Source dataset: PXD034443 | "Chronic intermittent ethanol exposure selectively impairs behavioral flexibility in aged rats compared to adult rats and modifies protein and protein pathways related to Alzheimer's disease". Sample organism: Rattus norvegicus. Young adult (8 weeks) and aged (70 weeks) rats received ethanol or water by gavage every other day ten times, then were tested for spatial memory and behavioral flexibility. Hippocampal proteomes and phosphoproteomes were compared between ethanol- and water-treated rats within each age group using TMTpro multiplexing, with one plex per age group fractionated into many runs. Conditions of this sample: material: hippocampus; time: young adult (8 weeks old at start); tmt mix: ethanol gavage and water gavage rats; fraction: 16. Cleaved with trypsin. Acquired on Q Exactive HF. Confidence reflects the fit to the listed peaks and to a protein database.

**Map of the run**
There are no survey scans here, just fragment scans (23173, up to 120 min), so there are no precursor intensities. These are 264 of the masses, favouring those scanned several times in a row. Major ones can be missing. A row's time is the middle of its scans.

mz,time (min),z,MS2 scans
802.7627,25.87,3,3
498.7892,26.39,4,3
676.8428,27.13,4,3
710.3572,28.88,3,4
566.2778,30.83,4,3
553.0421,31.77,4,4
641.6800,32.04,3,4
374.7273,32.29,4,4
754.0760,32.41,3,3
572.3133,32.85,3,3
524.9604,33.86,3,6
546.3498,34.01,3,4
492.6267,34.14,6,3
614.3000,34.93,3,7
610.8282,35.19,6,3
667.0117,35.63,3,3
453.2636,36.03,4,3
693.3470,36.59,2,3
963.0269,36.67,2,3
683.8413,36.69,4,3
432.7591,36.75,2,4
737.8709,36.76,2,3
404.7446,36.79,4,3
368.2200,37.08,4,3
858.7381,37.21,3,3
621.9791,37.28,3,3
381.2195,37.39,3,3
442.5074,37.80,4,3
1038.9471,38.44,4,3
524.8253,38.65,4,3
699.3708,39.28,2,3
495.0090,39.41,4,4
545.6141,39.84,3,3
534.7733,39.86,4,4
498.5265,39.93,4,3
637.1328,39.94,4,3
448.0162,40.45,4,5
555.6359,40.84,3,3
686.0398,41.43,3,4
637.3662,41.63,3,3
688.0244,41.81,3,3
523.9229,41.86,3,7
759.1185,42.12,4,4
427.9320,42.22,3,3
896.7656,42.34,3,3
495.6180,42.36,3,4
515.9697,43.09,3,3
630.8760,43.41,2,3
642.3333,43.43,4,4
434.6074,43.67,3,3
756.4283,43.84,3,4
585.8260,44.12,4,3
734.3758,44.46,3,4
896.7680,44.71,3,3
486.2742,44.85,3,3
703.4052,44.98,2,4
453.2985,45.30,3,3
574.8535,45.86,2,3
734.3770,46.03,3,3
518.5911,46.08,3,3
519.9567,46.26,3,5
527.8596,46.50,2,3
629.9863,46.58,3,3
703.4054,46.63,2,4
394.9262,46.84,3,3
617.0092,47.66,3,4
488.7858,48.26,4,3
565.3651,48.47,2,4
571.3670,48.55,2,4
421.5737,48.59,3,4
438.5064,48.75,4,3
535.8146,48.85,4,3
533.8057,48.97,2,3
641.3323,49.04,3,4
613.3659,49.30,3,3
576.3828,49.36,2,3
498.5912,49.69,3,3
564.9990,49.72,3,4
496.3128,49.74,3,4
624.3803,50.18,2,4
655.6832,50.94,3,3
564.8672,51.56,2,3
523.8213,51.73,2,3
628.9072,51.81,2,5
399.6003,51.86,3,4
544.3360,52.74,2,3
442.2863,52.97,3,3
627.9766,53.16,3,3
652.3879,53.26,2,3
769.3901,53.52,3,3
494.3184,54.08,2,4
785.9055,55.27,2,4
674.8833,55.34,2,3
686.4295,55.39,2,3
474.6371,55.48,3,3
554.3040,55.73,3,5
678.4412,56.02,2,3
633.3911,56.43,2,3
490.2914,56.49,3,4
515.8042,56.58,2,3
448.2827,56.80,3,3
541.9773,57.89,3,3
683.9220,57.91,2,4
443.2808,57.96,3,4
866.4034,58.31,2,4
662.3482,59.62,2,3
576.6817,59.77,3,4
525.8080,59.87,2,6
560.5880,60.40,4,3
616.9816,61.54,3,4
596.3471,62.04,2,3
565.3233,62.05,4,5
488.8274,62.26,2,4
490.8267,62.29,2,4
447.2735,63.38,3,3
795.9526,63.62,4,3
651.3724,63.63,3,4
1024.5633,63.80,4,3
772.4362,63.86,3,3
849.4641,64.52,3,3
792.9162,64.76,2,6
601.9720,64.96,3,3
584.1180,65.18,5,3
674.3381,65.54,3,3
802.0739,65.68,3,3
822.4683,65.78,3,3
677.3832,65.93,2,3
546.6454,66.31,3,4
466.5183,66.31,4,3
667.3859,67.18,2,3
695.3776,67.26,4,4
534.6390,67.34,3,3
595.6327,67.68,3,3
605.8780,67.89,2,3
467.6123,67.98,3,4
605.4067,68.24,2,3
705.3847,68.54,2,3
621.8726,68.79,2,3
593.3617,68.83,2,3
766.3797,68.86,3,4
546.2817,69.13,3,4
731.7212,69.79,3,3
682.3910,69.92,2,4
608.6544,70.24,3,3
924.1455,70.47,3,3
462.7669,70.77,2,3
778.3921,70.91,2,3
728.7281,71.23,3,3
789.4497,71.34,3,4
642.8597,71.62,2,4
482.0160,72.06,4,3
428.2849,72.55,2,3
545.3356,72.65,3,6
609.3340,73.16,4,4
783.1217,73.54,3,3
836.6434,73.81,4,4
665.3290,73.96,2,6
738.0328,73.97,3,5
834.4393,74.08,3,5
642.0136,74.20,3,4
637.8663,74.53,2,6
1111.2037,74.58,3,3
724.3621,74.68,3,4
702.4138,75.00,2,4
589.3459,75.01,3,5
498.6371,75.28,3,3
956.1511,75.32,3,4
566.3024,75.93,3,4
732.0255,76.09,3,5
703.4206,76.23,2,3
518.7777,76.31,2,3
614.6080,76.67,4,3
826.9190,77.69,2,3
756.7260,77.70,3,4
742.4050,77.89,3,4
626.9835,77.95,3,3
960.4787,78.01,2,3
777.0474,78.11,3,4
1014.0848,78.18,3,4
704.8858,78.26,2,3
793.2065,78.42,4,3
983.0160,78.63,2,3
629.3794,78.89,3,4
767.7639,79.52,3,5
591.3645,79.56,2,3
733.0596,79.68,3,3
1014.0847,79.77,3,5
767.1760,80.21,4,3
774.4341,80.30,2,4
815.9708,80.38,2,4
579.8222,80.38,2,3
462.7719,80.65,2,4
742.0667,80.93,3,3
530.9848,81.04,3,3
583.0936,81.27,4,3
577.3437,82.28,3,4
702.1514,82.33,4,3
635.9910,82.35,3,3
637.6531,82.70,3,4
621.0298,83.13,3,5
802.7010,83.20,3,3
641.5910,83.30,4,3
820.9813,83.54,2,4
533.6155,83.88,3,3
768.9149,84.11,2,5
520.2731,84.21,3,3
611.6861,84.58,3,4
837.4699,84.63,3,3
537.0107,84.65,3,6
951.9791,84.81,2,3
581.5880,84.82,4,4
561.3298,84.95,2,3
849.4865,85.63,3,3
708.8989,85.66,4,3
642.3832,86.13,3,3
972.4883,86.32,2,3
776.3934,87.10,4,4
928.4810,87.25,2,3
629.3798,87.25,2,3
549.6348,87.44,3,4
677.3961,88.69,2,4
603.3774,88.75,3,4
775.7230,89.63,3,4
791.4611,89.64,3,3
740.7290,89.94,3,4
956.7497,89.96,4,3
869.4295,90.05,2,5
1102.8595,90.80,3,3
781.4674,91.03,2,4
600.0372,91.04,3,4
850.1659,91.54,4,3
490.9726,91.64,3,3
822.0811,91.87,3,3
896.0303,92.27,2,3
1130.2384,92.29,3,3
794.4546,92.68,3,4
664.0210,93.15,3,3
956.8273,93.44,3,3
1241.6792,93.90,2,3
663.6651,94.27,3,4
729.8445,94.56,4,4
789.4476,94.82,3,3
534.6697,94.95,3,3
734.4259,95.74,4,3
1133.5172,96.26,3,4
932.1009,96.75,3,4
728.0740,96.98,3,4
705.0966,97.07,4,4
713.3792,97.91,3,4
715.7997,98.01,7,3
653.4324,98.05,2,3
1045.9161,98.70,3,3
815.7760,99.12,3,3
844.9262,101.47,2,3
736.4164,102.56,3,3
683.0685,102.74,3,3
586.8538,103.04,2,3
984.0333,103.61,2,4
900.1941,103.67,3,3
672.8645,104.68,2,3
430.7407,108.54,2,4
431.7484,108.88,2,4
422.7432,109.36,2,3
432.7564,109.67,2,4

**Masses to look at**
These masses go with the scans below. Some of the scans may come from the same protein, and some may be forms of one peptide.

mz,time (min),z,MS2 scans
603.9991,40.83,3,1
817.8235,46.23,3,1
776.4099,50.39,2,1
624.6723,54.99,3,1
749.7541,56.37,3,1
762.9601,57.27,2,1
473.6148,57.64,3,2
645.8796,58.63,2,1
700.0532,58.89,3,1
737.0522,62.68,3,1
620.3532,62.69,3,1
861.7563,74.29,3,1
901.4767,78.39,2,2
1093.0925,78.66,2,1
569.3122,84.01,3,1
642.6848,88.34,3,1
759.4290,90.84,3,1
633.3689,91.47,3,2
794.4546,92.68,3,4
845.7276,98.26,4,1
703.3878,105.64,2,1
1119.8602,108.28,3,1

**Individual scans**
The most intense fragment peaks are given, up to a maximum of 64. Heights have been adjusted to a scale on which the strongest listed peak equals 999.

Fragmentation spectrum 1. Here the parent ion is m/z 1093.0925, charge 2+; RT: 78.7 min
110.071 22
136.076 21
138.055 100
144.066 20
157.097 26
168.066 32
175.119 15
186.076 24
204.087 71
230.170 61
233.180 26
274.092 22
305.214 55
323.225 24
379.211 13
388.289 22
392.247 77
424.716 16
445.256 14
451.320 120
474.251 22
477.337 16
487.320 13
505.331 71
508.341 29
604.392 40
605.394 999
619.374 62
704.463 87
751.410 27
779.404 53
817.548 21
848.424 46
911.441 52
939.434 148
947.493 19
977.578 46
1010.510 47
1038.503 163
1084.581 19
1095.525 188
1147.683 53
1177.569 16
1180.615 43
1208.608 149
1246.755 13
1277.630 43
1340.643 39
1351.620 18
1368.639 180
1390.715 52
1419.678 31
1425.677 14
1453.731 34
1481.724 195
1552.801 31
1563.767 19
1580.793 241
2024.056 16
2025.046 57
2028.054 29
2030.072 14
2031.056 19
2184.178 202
Call: (+304.21)-SINC(+57.02)C(+57.02)VGLC(+57.02)LVPGK(+304.21)
Conf.: firm, 99%
Other possibilities: none in contention
Protein: C2 calcium-dependent domain containing 4C (C2cd4c, A0ABK0LDH7)
Annotation: 451.320: y1, 508.341: y2, 605.394: y3, 704.463: y4, 817.548: y5, 977.578: y6, 1147.683: y8, 1246.755: y9, 392.247: b1, 505.331: b2, 619.374: b3, 779.404: b4, 939.434: b5, 1038.503: b6, 1095.525: b7, 1208.608: b8, 1368.639: b9, 1481.724: b10, 1580.793: b11, 487.320: b2-18, 1351.620: b9-17, 1563.767: b11-17, 477.337: a2, 751.410: a4, 911.441: a5, 1010.510: a6, 1180.615: a8, 1340.643: a9, 1453.731: a10, 1552.801: a11, 1084.581: prec-17^2, 157.097: internal VG, 305.214: whole tag

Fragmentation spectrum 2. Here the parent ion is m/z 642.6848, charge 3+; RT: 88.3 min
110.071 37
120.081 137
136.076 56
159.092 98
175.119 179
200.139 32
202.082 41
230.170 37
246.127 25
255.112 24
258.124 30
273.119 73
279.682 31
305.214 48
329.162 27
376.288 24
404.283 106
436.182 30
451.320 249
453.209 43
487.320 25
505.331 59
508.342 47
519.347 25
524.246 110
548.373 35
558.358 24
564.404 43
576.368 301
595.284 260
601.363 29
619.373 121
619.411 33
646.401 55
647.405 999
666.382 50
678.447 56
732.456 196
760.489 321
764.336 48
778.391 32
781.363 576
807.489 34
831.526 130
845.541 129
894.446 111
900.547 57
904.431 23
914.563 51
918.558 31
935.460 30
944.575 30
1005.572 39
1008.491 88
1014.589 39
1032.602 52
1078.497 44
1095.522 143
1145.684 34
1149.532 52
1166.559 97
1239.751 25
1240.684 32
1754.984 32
Call: (+304.21)-VTAAIASNIWAAYDR
Conf.: firm, 99%
Other possibilities: none in contention
Protein: Late endosomal/lysosomal adaptor, MAPK and MTOR activator 2 (Lamtor2, A0A1B0GWT7)
Annotation: 175.119: y1, 453.209: y3, 524.246: y4, 595.284: y5, 781.363: y6, 894.446: y7, 1008.491: y8, 1095.522: y9, 1166.559: y10, 404.283: b1, 505.331: b2, 576.368: b3, 647.405: b4, 760.489: b5, 831.526: b6, 918.558: b7, 1032.602: b8, 1145.684: b9, 273.119: y2-17, 436.182: y3-17, 764.336: y6-17, 1078.497: y9-17, 1149.532: y10-17, 487.320: b2-18, 558.358: b3-18, 900.547: b7-18, 1014.589: b8-18, 376.288: a1, 548.373: a3, 619.411: a4, 202.082: internal SN, 258.124: internal WA, 329.162: internal WAA, 136.076: immonium Y, 159.092: immonium W, 305.214: whole tag
Likely also present: (+304.21)-VSQLLC(+57.02)LENIK(+304.21) [z=3] - 451.320: y1, 564.404: y2, 619.373: b3, 678.447: y3, 732.456: b4, 807.489: y4, 845.541: b5, 1005.572: b6

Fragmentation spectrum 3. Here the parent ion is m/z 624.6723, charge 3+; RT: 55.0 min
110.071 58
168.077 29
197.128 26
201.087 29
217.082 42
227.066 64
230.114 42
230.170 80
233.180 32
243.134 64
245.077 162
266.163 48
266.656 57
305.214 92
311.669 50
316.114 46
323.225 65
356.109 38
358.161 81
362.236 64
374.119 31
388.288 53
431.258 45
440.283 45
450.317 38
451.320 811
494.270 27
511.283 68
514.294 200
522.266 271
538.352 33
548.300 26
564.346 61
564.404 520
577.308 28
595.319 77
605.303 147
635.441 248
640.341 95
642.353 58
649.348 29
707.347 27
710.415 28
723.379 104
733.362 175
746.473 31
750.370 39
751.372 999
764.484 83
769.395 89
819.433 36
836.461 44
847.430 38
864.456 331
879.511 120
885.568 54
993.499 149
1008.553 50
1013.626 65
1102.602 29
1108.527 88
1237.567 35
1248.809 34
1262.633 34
Call: (+304.21)-GC(+57.02)TQLEDEALK(+304.21)
Conf.: firm, 99%
Other possibilities: none in contention
Protein: F-box/LRR-repeat protein 20 (Fbxl20, Q9QZH7)
Annotation: 451.320: y1, 564.404: y2, 635.441: y3, 764.484: y4, 879.511: y5, 1008.553: y6, 362.236: b1, 522.266: b2, 751.372: b4, 864.456: b5, 993.499: b6, 1108.527: b7, 1237.567: b8, 746.473: y4-18, 431.258: y5-18^2, 605.303: b3-18, 733.362: b4-18, 847.430: b5-17, 494.270: a2, 595.319: a3, 723.379: a4, 836.461: a5, 201.087: internal EA, 217.082: internal ED-28, 227.066: internal ED-18, 230.114: internal TQ, 243.134: internal LE, 245.077: internal ED, 316.114: internal DEA, 356.109: internal EDE-18, 358.161: internal LED, 374.119: internal EDE, 305.214: whole tag

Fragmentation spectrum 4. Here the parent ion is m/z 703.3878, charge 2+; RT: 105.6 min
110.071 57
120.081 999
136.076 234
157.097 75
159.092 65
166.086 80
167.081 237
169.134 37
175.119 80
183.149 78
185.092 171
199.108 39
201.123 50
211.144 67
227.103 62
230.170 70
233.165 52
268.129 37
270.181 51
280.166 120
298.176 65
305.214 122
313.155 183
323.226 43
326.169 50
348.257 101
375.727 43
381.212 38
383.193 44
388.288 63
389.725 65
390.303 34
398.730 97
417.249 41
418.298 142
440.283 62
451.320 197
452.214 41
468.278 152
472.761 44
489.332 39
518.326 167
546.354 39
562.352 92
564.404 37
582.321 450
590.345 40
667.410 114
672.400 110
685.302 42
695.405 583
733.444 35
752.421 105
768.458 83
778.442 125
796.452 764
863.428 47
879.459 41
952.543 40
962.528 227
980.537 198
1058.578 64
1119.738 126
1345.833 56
Call: (+304.21)-YNLTPSIFF
Conf.: firm, 99%
Other possibilities: none in contention
Protein: Sorbitol dehydrogenase (Sord, P27867)
Annotation: 166.086: y1, 313.155: y2, 468.278: b1, 582.321: b2, 695.405: b3, 796.452: b4, 980.537: b6, 778.442: b4-18, 962.528: b6-18, 440.283: a1, 667.410: a3, 768.458: a4, 952.543: a6, 157.097: internal PS-28, 167.081: internal PS-18, 185.092: internal PS, 199.108: internal TP, 201.123: internal SI, 280.166: internal PSI-18, 298.176: internal PSI, 120.081: immonium F, 136.076: immonium Y, 305.214: whole tag

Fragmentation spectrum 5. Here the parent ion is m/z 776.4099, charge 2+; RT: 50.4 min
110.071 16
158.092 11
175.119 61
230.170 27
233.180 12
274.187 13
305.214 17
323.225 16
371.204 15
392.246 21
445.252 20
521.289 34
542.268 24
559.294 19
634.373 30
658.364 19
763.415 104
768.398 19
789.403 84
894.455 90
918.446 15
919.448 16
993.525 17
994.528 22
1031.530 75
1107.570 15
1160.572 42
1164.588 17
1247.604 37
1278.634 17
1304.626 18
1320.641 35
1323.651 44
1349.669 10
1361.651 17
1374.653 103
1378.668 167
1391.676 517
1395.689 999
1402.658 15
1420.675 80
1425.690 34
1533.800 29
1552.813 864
Call: (+304.21)-SELEMVNGNVR
Conf.: firm, 99%
Other possibilities: none in contention
Protein: Target of myb1 homolog (Chicken), isoform CRA_a (Tom1, A6JY95)
Annotation: 175.119: y1, 274.187: y2, 445.252: y4, 559.294: y5, 658.364: y6, 789.403: y7, 918.446: y8, 1031.530: y9, 1160.572: y10, 392.246: b1, 521.289: b2, 634.373: b3, 763.415: b4, 894.455: b5, 993.525: b6, 1107.570: b7, 1164.588: b8, 1278.634: b9, 158.092: y1-17, 371.204: y3-17, 542.268: y5-17, 305.214: whole tag, 919.448: y8 13C

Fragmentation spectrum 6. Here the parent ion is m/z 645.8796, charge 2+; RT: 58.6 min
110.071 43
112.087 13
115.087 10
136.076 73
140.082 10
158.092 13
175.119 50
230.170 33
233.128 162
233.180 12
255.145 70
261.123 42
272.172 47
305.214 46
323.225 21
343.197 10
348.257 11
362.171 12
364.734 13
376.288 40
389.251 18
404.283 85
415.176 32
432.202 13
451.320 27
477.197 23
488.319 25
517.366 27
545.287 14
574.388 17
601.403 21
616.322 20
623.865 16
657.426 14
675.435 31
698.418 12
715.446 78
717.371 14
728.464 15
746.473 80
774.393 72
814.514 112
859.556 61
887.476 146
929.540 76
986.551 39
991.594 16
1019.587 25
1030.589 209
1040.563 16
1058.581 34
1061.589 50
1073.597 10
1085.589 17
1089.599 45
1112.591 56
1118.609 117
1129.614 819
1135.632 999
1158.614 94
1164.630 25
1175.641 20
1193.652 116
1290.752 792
Call: (+304.21)-VLGTALC(+57.02)PR
Conf.: firm, 99%
Other possibilities: none in contention
Protein: DM1 locus, WD repeat containing (Dmwd, F1M3D2)
Annotation: 175.119: y1, 272.172: y2, 432.202: y3, 545.287: y4, 616.322: y5, 717.371: y6, 774.393: y7, 887.476: y8, 404.283: b1, 517.366: b2, 574.388: b3, 675.435: b4, 746.473: b5, 859.556: b6, 1019.587: b7, 158.092: y1-17, 255.145: y2-17, 415.176: y3-17, 657.426: b4-18, 728.464: b5-18, 376.288: a1, 991.594: a7, 1290.752: prec, 112.087: immonium R-17, 305.214: whole tag

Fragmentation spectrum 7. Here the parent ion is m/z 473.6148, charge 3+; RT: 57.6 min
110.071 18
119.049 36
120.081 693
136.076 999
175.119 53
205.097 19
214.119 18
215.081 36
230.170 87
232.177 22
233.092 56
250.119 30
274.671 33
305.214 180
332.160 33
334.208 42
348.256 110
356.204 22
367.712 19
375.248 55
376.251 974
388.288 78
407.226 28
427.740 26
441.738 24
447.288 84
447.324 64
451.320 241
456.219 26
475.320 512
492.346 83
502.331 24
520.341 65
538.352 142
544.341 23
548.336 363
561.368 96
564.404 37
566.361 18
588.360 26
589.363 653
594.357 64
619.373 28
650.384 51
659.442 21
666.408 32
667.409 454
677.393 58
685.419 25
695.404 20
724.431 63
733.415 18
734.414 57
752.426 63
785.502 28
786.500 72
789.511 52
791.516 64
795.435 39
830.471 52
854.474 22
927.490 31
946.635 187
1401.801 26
Call: (+304.21)-AAFTC(+57.02)IK(+304.21)
Conf.: good, 90%
Other possibilities: none in contention
Protein: E3 ubiquitin-protein ligase HUWE1 (Huwe1, P51593)
Annotation: 451.320: y1, 564.404: y2, 724.431: y3, 376.251: b1, 447.288: b2, 594.357: b3, 695.404: b4, 677.393: b4-18, 348.256: a1, 566.361: a3, 667.409: a4, 120.081: immonium F, 305.214: whole tag

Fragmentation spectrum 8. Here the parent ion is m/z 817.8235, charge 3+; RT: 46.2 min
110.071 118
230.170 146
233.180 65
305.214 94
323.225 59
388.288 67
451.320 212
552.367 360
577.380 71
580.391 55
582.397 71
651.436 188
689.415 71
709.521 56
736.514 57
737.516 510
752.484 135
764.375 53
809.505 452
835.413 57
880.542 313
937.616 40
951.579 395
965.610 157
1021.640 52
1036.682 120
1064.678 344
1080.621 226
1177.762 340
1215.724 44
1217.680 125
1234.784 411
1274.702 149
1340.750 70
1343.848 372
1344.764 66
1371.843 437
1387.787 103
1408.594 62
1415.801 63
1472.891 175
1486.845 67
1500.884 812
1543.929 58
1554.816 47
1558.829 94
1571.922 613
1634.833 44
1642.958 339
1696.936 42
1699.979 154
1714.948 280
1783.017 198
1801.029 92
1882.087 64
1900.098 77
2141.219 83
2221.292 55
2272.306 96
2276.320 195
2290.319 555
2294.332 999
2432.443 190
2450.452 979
Call: (+304.21)-K(+304.21)PMVLGHEAAGTVTK(+304.21)
Conf.: firm, 99%
Other possibilities: none in contention
Protein: Sorbitol dehydrogenase (Sord, P27867)
Annotation: 451.320: y1, 552.367: y2, 651.436: y3, 752.484: y4, 809.505: y5, 880.542: y6, 951.579: y7, 1080.621: y8, 1217.680: y9, 1274.702: y10, 1387.787: y11, 1486.845: y12, 1714.948: y14, 737.516: b1, 965.610: b3, 1064.678: b4, 1177.762: b5, 1234.784: b6, 1371.843: b7, 1500.884: b8, 1571.922: b9, 1642.958: b10, 1699.979: b11, 1801.029: b12, 1900.098: b13, 1696.936: y14-18, 1783.017: b12-18, 1882.087: b13-18, 709.521: a1, 937.616: a3, 1036.682: a4, 1343.848: a7, 1472.891: a8, 1543.929: a9, 110.071: immonium H, 305.214: whole tag

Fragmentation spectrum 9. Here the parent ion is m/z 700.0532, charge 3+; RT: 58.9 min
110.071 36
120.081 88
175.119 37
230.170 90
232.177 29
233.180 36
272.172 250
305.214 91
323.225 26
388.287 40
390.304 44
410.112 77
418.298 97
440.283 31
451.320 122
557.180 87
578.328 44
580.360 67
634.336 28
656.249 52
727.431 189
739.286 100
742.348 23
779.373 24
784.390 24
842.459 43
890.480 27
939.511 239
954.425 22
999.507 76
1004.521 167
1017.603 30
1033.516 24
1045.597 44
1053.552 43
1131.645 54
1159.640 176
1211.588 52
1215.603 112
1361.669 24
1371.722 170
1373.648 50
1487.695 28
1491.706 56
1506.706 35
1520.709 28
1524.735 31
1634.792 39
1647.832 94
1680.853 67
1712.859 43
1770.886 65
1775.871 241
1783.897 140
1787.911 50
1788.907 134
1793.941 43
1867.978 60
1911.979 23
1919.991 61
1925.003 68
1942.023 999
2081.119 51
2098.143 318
Call: no confident match

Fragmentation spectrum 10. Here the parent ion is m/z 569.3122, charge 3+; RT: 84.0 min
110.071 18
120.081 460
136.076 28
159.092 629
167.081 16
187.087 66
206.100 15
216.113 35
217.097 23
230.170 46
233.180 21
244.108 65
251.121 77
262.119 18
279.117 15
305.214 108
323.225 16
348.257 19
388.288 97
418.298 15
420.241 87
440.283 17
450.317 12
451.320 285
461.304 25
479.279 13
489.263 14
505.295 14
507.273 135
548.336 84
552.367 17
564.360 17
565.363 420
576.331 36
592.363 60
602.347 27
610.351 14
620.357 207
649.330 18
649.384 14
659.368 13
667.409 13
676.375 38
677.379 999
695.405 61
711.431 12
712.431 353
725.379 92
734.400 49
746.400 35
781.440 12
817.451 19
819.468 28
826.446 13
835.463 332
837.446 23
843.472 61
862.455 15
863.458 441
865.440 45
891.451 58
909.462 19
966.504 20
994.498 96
Call: (+304.21)-DSLGWMFNK(+304.21)
Conf.: firm, 99%
Other possibilities: none in contention
Protein: Testican-1 (Spock1, A0A8I6A6U2)
Annotation: 451.320: y1, 565.363: y2, 712.431: y3, 843.472: y4, 420.241: b1, 507.273: b2, 620.357: b3, 677.379: b4, 863.458: b5, 994.498: b6, 548.336: y2-17, 695.405: y3-17, 826.446: y4-17, 489.263: b2-18, 602.347: b3-18, 659.368: b4-18, 479.279: a2, 592.363: a3, 649.384: a4, 835.463: a5, 966.504: a6, 216.113: internal GW-28, 244.108: internal GW, 251.121: internal MF-28, 262.119: internal FN, 279.117: internal MF, 120.081: immonium F, 159.092: immonium W, 305.214: whole tag

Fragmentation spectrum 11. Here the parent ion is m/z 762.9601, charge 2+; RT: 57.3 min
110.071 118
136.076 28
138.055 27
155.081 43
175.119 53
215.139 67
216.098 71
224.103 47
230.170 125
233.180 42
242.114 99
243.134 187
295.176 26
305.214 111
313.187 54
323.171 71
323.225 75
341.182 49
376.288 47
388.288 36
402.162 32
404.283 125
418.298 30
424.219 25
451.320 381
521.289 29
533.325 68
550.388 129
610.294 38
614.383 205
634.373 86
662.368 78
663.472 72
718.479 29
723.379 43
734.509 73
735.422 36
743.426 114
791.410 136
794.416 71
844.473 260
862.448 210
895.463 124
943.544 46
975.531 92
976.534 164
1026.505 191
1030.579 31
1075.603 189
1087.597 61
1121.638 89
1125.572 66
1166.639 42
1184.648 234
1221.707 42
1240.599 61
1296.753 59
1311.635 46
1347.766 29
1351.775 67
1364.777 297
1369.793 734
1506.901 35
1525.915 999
Call: (+304.21)-VEEEALVK(+304.21)
Conf.: firm, 99%
Other possibilities: none in contention
Protein: Kelch-like protein 2 (Klhl2, F1LZF0)
Annotation: 451.320: y1, 550.388: y2, 663.472: y3, 734.509: y4, 1121.638: y7, 404.283: b1, 533.325: b2, 662.368: b3, 791.410: b4, 862.448: b5, 975.531: b6, 376.288: a1, 634.373: a3, 305.214: whole tag

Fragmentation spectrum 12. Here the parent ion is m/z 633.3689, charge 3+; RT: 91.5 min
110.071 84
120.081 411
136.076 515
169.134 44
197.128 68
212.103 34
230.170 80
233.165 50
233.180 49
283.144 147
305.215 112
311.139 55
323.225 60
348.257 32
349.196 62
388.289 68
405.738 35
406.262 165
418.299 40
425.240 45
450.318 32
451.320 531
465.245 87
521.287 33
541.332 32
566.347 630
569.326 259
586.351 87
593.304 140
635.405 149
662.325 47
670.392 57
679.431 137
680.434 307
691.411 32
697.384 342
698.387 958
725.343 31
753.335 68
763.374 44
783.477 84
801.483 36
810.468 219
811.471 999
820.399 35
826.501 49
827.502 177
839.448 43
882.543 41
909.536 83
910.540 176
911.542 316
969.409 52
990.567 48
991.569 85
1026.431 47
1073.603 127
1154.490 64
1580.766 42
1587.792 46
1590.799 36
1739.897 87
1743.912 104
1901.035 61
Call: (+304.21)-TYQLVYFLDK(+304.21)
Conf.: firm, 99%
Other possibilities: none in contention
Protein: Aminopeptidase B (Rnpep, O09175)
Annotation: 451.320: y1, 566.347: y2, 679.431: y3, 826.501: y4, 406.262: b1, 569.326: b2, 697.384: b3, 810.468: b4, 909.536: b5, 541.332: a2, 120.081: immonium F, 136.076: immonium Y, 305.215: whole tag

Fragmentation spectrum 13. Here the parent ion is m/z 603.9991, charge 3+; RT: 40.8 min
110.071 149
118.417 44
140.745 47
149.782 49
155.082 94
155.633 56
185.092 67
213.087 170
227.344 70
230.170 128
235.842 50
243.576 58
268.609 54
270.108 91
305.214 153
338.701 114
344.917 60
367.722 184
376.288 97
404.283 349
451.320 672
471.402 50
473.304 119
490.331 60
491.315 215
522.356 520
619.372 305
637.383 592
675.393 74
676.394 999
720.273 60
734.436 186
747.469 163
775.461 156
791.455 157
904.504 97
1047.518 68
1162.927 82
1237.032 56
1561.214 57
Call: (+304.21)-VSQGVEDGPDAK(+304.21)
Conf.: firm, 99%
Other possibilities: none in contention
Protein: SUMO-activating enzyme subunit 1 (Sae1, Q6AXQ0)
Annotation: 451.320: y1, 522.356: y2, 637.383: y3, 734.436: y4, 367.722: y4^2, 791.455: y5, 404.283: b1, 491.315: b2, 619.372: b3, 676.394: b4, 775.461: b5, 904.504: b6, 473.304: b2-18, 376.288: a1, 747.469: a5, 155.082: internal GP, 185.092: internal PD-28, 213.087: internal PD, 270.108: internal DGP, 305.214: whole tag

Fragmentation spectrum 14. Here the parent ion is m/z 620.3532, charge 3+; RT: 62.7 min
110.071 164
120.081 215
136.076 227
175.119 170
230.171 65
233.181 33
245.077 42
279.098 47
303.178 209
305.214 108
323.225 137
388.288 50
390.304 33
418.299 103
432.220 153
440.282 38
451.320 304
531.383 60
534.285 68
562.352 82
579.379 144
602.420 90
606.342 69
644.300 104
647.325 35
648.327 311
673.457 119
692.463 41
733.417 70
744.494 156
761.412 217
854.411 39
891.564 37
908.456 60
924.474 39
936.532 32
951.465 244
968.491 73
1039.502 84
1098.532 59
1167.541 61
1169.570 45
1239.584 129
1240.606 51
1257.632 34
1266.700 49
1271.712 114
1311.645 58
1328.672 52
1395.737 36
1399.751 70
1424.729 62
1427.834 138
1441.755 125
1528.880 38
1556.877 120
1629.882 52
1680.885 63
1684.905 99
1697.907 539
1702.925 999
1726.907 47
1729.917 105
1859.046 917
Call: (+304.21)-ILAAAFPARPDEQR
Conf.: firm, 99%
Other possibilities: none in contention
Protein: Tensin 2 (Tns2, A0A8I6AQ81)
Annotation: 175.119: y1, 303.178: y2, 432.220: y3, 644.300: y5, 968.491: y8, 1257.632: y11, 1328.672: y12, 1441.755: y13, 418.299: b1, 531.383: b2, 602.420: b3, 673.457: b4, 744.494: b5, 891.564: b6, 1427.834: b11, 1556.877: b12, 854.411: y7-17, 951.465: y8-17, 1098.532: y9-17, 1169.570: y10-17, 1240.606: y11-17, 1311.645: y12-17, 1424.729: y13-17, 390.304: a1, 1528.880: a12, 1859.046: prec, 120.081: immonium F, 305.214: whole tag

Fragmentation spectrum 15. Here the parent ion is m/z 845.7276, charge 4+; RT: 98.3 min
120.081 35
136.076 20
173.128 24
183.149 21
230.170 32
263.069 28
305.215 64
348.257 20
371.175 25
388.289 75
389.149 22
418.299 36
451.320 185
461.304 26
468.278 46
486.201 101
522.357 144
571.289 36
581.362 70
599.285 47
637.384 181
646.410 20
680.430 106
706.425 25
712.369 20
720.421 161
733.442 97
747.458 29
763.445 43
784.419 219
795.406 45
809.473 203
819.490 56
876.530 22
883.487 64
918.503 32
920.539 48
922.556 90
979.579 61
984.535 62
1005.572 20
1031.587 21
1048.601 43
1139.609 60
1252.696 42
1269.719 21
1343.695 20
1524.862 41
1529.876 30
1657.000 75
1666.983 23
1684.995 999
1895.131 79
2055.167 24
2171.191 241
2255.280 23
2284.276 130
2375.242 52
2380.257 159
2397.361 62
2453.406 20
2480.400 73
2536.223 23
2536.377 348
Call: (+304.21)-YLVELGC(+57.02)IK(+304.21)PLC(+57.02)DLLTVM(+15.99)DAK(+304.21)
Conf.: firm, 99%
Other possibilities: none in contention
Protein: Importin subunit alpha-5 (Kpna1, P83953)
Annotation: 451.320: y1, 522.357: y2, 637.384: y3, 784.419: y4, 883.487: y5, 984.535: y6, 468.278: b1, 581.362: b2, 680.430: b3, 809.473: b4, 922.556: b5, 979.579: b6, 1139.609: b7, 1252.696: b8, 1684.995: b9, 1895.131: b11, 2055.167: b12, 720.421: y4-64, 819.490: y5-64, 920.539: y6-64, 1666.983: b9-18, 1657.000: a9, 263.069: internal M(+15.99)D, 371.175: internal PLC(+57.02), 389.149: internal LC(+57.02)D, 486.201: internal PLC(+57.02)D, 599.285: internal PLC(+57.02)DL, 706.425: internal C(+57.02)IK(+304.21), 712.369: internal PLC(+57.02)DLL, 763.445: internal GC(+57.02)IK(+304.21), 136.076: immonium Y, 305.215: whole tag

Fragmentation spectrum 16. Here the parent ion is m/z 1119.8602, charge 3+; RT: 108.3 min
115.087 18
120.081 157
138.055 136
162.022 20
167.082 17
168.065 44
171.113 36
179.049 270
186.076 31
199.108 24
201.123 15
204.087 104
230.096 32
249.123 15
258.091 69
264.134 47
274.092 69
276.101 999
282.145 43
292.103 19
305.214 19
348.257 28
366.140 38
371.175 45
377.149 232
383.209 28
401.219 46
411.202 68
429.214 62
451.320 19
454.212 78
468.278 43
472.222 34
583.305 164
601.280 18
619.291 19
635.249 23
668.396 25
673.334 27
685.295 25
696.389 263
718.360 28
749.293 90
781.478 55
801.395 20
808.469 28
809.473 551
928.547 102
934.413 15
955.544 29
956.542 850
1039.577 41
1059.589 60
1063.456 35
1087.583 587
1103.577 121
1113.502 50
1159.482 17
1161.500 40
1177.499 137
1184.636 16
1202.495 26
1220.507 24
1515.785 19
Call: (+304.21)-YDLLFMPPSFPFGGM(+15.99)ENPC(+57.02)LTFVTPC(+57.02)
Conf.: fair, 75%
Other possibilities: (+304.21)-YDLLFMPPSFPFGGMENP(+15.99)C(+57.02)LTFVTPC(+57.02) [speculative, 5%]; (+304.21)-YDLLFMPPSFP(+15.99)FGGMENPC(+57.02)LTFVTPC(+57.02) [speculative, 5%]
Protein: Aminopeptidase B (Rnpep, O09175)
Annotation (first sequence): 179.049: y1, 276.101: y2, 377.149: y3, 468.278: b1, 583.305: b2, 696.389: b3, 809.473: b4, 956.542: b5, 1087.583: b6, 1184.636: b7, 1515.785: b10, 258.091: y2-18, 668.396: a3, 781.478: a4, 928.547: a5, 1059.589: a6, 171.113: internal TP-28, 199.108: internal TP, 201.123: internal VT, 249.123: internal TF, 264.134: internal PPS-18, 282.145: internal PPS, 371.175: internal PC(+57.02)L, 429.214: internal PPSF, 472.222: internal PC(+57.02)LT, 619.291: internal PC(+57.02)LTF, 635.249: internal PFGGM(+15.99)E, 673.334: internal PPSFPF, 718.360: internal PC(+57.02)LTFV, 120.081: immonium F, 305.214: whole tag

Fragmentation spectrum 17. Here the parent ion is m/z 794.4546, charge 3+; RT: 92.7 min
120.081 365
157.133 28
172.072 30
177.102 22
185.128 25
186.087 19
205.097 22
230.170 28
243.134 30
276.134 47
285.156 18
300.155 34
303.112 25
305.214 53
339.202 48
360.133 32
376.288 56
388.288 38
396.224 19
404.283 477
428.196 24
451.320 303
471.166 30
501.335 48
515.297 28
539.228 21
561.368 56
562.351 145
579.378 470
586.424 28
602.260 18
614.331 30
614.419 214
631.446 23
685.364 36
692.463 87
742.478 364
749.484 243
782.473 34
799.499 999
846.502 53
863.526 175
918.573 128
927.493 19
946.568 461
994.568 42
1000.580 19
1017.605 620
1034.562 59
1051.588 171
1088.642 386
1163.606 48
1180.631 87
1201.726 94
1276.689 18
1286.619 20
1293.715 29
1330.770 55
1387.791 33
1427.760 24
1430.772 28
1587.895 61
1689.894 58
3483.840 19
Call: (+304.21)-VPLQGFAALEGMNGIQK(+304.21)
Conf.: firm, 99%
Other possibilities: none in contention
Protein: E3 ubiquitin-protein ligase HUWE1 (Huwe1, P51593)
Annotation: 451.320: y1, 579.378: y2, 692.463: y3, 749.484: y4, 863.526: y5, 994.568: y6, 1051.588: y7, 1180.631: y8, 1293.715: y9, 404.283: b1, 501.335: b2, 614.419: b3, 742.478: b4, 799.499: b5, 946.568: b6, 1017.605: b7, 1088.642: b8, 1201.726: b9, 1330.770: b10, 1387.791: b11, 1689.894: b14, 561.368: y2-18, 562.351: y2-17, 846.502: y5-17, 1034.562: y7-17, 1163.606: y8-17, 1276.689: y9-17, 782.473: b5-17, 1000.580: b7-17, 376.288: a1, 586.424: a3, 918.573: a6, 157.133: internal AL-28, 172.072: internal NG, 177.102: internal GF-28, 185.128: internal AL, 186.087: internal QG, 205.097: internal GF, 243.134: internal LE, 276.134: internal GFA, 285.156: internal NGI, 300.155: internal LEG, 303.112: internal GMN, 339.202: internal PLQ, 360.133: internal GMNG, 396.224: internal PLQG, 614.331: internal PLQGFA, 120.081: immonium F, 305.214: whole tag

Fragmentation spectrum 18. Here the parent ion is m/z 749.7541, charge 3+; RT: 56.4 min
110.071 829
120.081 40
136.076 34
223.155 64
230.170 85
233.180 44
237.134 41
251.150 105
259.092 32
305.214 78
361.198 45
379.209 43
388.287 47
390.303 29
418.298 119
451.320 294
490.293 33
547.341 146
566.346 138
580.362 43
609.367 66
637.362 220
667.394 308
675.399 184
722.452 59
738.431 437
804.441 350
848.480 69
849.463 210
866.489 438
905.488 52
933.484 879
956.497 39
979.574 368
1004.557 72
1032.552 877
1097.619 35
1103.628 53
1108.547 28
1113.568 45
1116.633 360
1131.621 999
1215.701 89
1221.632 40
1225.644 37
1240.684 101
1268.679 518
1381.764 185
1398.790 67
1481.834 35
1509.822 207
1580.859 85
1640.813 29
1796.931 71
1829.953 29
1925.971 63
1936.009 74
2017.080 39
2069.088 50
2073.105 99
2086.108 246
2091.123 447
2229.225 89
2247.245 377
Call: (+304.21)-LEQEEVVHLQATDK(+304.21)
Conf.: firm, 99%
Other possibilities: none in contention
Protein: Complement C1q subcomponent subunit B (C1qb, P31721)
Annotation: 451.320: y1, 566.346: y2, 667.394: y3, 738.431: y4, 866.489: y5, 979.574: y6, 490.293: y6^2, 1116.633: y7, 1215.701: y8, 1829.953: y13, 418.298: b1, 547.341: b2, 675.399: b3, 804.441: b4, 933.484: b5, 1032.552: b6, 1131.621: b7, 1268.679: b8, 1381.764: b9, 1509.822: b10, 1580.859: b11, 1796.931: b13, 848.480: y5-18, 849.463: y5-17, 390.303: a1, 905.488: a5, 1004.557: a6, 1103.628: a7, 1240.684: a8, 1481.834: a10, 2247.245: prec, 223.155: internal HL-28, 237.134: internal VH, 251.150: internal HL, 259.092: internal EE, 379.209: internal HLQ, 110.071: immonium H, 305.214: whole tag

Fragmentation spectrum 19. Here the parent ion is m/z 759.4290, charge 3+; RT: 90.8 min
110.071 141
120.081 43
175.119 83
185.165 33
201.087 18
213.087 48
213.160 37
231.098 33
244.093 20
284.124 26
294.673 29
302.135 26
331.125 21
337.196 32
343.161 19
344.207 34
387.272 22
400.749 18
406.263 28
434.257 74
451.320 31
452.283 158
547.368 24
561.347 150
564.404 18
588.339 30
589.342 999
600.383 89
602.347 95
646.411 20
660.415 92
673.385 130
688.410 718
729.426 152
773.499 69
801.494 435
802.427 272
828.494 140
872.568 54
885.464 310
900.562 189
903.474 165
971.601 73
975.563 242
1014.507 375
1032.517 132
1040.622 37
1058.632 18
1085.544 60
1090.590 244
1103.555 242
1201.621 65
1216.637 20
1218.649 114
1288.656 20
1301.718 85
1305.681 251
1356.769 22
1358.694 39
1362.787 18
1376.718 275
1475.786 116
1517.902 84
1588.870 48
Call: (+304.21)-FHVLVASQDFVENVLVR
Conf.: firm, 99%
Other possibilities: none in contention
Protein: Target of myb1 homolog (Chicken), isoform CRA_a (Tom1, A6JY95)
Annotation: 175.119: y1, 387.272: y3, 600.383: y5, 729.426: y6, 828.494: y7, 975.563: y8, 1090.590: y9, 1218.649: y10, 1305.681: y11, 1376.718: y12, 1475.786: y13, 1588.870: y14, 452.283: b1, 589.342: b2, 688.410: b3, 801.494: b4, 900.562: b5, 971.601: b6, 1058.632: b7, 1301.718: b9, 1201.621: y10-17, 1288.656: y11-17, 1040.622: b7-18, 561.347: a2, 660.415: a3, 773.499: a4, 872.568: a5, 185.165: internal VL-28, 213.160: internal VL, 244.093: internal QD, 331.125: internal SQD, 343.161: internal VEN, 110.071: immonium H, 120.081: immonium F

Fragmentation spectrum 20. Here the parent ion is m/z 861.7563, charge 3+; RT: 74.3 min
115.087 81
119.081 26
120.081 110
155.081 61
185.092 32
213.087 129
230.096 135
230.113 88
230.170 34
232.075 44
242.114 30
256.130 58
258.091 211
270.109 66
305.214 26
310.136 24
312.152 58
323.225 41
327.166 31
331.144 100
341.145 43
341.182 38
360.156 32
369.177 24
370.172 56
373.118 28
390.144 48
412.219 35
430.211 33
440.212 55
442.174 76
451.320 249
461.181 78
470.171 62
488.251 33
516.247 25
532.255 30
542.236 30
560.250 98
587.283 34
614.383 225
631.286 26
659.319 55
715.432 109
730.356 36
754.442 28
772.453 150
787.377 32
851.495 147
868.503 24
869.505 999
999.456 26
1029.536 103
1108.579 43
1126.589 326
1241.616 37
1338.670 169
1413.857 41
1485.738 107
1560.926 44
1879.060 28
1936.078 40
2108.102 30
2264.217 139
Call: TQC(+57.02)AVVAGPDVFPDPC(+57.02)PGTYK(+304.21)
Conf.: firm, 99%
Other possibilities: none in contention
Protein: Adhesion G protein-coupled receptor L3 (Adgrl3, Q9Z173)
Annotation: 451.320: y1, 614.383: y2, 715.432: y3, 772.453: y4, 869.505: y5, 1029.536: y6, 1126.589: y7, 1241.616: y8, 1338.670: y9, 1485.738: y10, 230.113: b2, 390.144: b3, 461.181: b4, 560.250: b5, 659.319: b6, 730.356: b7, 787.377: b8, 999.456: b10, 754.442: y4-18, 851.495: y5-18, 1108.579: y7-18, 213.087: b2-17, 373.118: b3-17, 542.236: b5-18, 532.255: a5, 155.081: internal GP, 230.096: internal PC(+57.02)-28, 232.075: internal C(+57.02)A, 256.130: internal PGT, 258.091: internal PC(+57.02), 270.109: internal GPD, 331.144: internal C(+57.02)AV, 341.145: internal AGPD, 360.156: internal FPD, 369.177: internal GPDV, 430.211: internal C(+57.02)AVV, 470.171: internal PDPC(+57.02), 120.081: immonium F, 305.214: whole tag

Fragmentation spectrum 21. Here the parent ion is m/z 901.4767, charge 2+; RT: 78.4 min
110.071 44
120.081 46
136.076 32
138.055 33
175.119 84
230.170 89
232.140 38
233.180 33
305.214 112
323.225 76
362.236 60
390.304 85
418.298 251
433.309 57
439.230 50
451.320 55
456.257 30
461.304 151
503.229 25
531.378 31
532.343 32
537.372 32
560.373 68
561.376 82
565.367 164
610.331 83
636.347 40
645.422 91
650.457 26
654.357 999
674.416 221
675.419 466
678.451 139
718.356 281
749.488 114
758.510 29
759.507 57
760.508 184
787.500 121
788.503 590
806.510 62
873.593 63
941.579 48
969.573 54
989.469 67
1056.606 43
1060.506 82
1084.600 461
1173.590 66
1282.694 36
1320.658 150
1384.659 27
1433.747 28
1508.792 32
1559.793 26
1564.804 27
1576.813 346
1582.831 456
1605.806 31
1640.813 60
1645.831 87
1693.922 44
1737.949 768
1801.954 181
Call: (+304.21)-LFLAGYDPTPTM(+15.99)R
Conf.: firm, 99%
Other possibilities: none in contention
Protein: Vacuolar protein sorting-associated protein 26A (Vps26a, Q6AY86)
Annotation: 175.119: y1, 718.356: y6, 1384.659: y12, 418.298: b1, 565.367: b2, 678.451: b3, 749.488: b4, 806.510: b5, 969.573: b6, 1084.600: b7, 1282.694: b9, 456.257: y4-64, 503.229: y4-17, 654.357: y6-64, 989.469: y9-64, 1060.506: y10-64, 1173.590: y11-64, 1320.658: y12-64, 788.503: b5-18, 390.304: a1, 537.372: a2, 650.457: a3, 941.579: a6, 1056.606: a7, 1801.954: prec, 120.081: immonium F, 136.076: immonium Y, 305.214: whole tag

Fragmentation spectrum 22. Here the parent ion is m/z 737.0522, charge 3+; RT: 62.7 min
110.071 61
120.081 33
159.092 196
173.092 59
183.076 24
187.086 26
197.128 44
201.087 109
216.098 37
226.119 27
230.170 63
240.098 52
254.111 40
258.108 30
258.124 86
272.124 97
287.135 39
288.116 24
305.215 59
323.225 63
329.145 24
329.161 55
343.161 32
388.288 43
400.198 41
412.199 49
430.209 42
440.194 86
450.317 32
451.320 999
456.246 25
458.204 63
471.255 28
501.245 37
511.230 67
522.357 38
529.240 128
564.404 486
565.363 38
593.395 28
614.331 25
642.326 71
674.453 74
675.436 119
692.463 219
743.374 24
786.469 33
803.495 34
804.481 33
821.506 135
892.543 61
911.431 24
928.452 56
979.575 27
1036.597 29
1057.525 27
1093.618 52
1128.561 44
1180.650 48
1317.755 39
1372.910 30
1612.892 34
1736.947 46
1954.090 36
Call: EAAWAITNATSGGSAEQIK(+304.21)
Conf.: firm, 99%
Other possibilities: none in contention
Protein: Importin subunit alpha-5 (Kpna1, P83953)
Annotation: 451.320: y1, 564.404: y2, 692.463: y3, 821.506: y4, 892.543: y5, 979.575: y6, 1036.597: y7, 1093.618: y8, 1180.650: y9, 201.087: b2, 272.124: b3, 458.204: b4, 529.240: b5, 642.326: b6, 743.374: b7, 928.452: b9, 674.453: y3-18, 675.436: y3-17, 803.495: y4-18, 804.481: y4-17, 183.076: b2-18, 254.111: b3-18, 440.194: b4-18, 511.230: b5-18, 911.431: b9-17, 173.092: a2, 430.209: a4, 501.245: a5, 614.331: a6, 216.098: internal TN, 240.098: internal EQ-18, 258.108: internal EQ, 258.124: internal AW, 287.135: internal TNA, 329.145: internal AEQ, 329.161: internal AAW, 400.198: internal AAWA, 159.092: immonium W, 305.215: whole tag

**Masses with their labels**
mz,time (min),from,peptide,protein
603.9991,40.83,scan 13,(+304.21)-VSQGVEDGPDAK(+304.21),Sae1
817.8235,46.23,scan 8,(+304.21)-K(+304.21)PMVLGHEAAGTVTK(+304.21),Sord
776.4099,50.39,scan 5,(+304.21)-SELEMVNGNVR,Tom1
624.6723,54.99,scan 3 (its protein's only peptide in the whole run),(+304.21)-GC(+57.02)TQLEDEALK(+304.21),Fbxl20 (rests on one peptide)
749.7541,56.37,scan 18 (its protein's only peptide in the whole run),(+304.21)-LEQEEVVHLQATDK(+304.21),C1qb (rests on one peptide)
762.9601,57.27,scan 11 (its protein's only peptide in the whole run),(+304.21)-VEEEALVK(+304.21),Klhl2 (rests on one peptide)
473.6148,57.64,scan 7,(+304.21)-AAFTC(+57.02)IK(+304.21),Huwe1
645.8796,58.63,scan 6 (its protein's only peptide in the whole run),(+304.21)-VLGTALC(+57.02)PR,Dmwd (rests on one peptide)
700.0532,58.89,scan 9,no label,-
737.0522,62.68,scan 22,EAAWAITNATSGGSAEQIK(+304.21),Kpna1
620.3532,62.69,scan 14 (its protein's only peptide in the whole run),(+304.21)-ILAAAFPARPDEQR,Tns2 (rests on one peptide)
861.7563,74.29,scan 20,TQC(+57.02)AVVAGPDVFPDPC(+57.02)PGTYK(+304.21),Adgrl3
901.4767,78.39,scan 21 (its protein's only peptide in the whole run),(+304.21)-LFLAGYDPTPTM(+15.99)R,Vps26a (rests on one peptide)
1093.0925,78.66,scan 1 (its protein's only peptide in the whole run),(+304.21)-SINC(+57.02)C(+57.02)VGLC(+57.02)LVPGK(+304.21),C2cd4c (rests on one peptide)
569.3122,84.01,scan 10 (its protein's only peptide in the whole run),(+304.21)-DSLGWMFNK(+304.21),Spock1 (rests on one peptide)
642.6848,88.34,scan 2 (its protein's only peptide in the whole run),(+304.21)-VTAAIASNIWAAYDR,Lamtor2 (rests on one peptide)
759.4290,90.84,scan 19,(+304.21)-FHVLVASQDFVENVLVR,Tom1
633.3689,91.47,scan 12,(+304.21)-TYQLVYFLDK(+304.21),Rnpep
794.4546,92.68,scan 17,(+304.21)-VPLQGFAALEGMNGIQK(+304.21),Huwe1
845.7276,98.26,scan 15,(+304.21)-YLVELGC(+57.02)IK(+304.21)PLC(+57.02)DLLTVM(+15.99)DAK(+304.21),Kpna1
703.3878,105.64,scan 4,(+304.21)-YNLTPSIFF,Sord
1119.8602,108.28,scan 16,(+304.21)-YDLLFMPPSFPFGGM(+15.99)ENPC(+57.02)LTFVTPC(+57.02) (site uncertain),Rnpep

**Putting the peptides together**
- Scans 4 and 8: 2 peptides of Sorbitol dehydrogenase (Sord, P27867). These scans cover residues 64-78 and 111-119 of its 357 residues.
- Scans 5 and 19: 2 peptides of Target of myb1 homolog (Chicken), isoform CRA_a (Tom1, A6JY95). These scans cover residues 85-101 and 222-232 of its 500 residues.
- Scans 7 and 17: 2 peptides of E3 ubiquitin-protein ligase HUWE1 (Huwe1, P51593). These scans cover residues 1324-1330 and 4386-4402 of its 4454 residues.
- Scans 12 and 16: 2 peptides of Aminopeptidase B (Rnpep, O09175). These scans cover residues 286-311 and 532-541 of its 650 residues.
- Scans 15 and 22: 2 peptides of Importin subunit alpha-5 (Kpna1, P83953). These scans cover residues 399-438 of its 538 residues.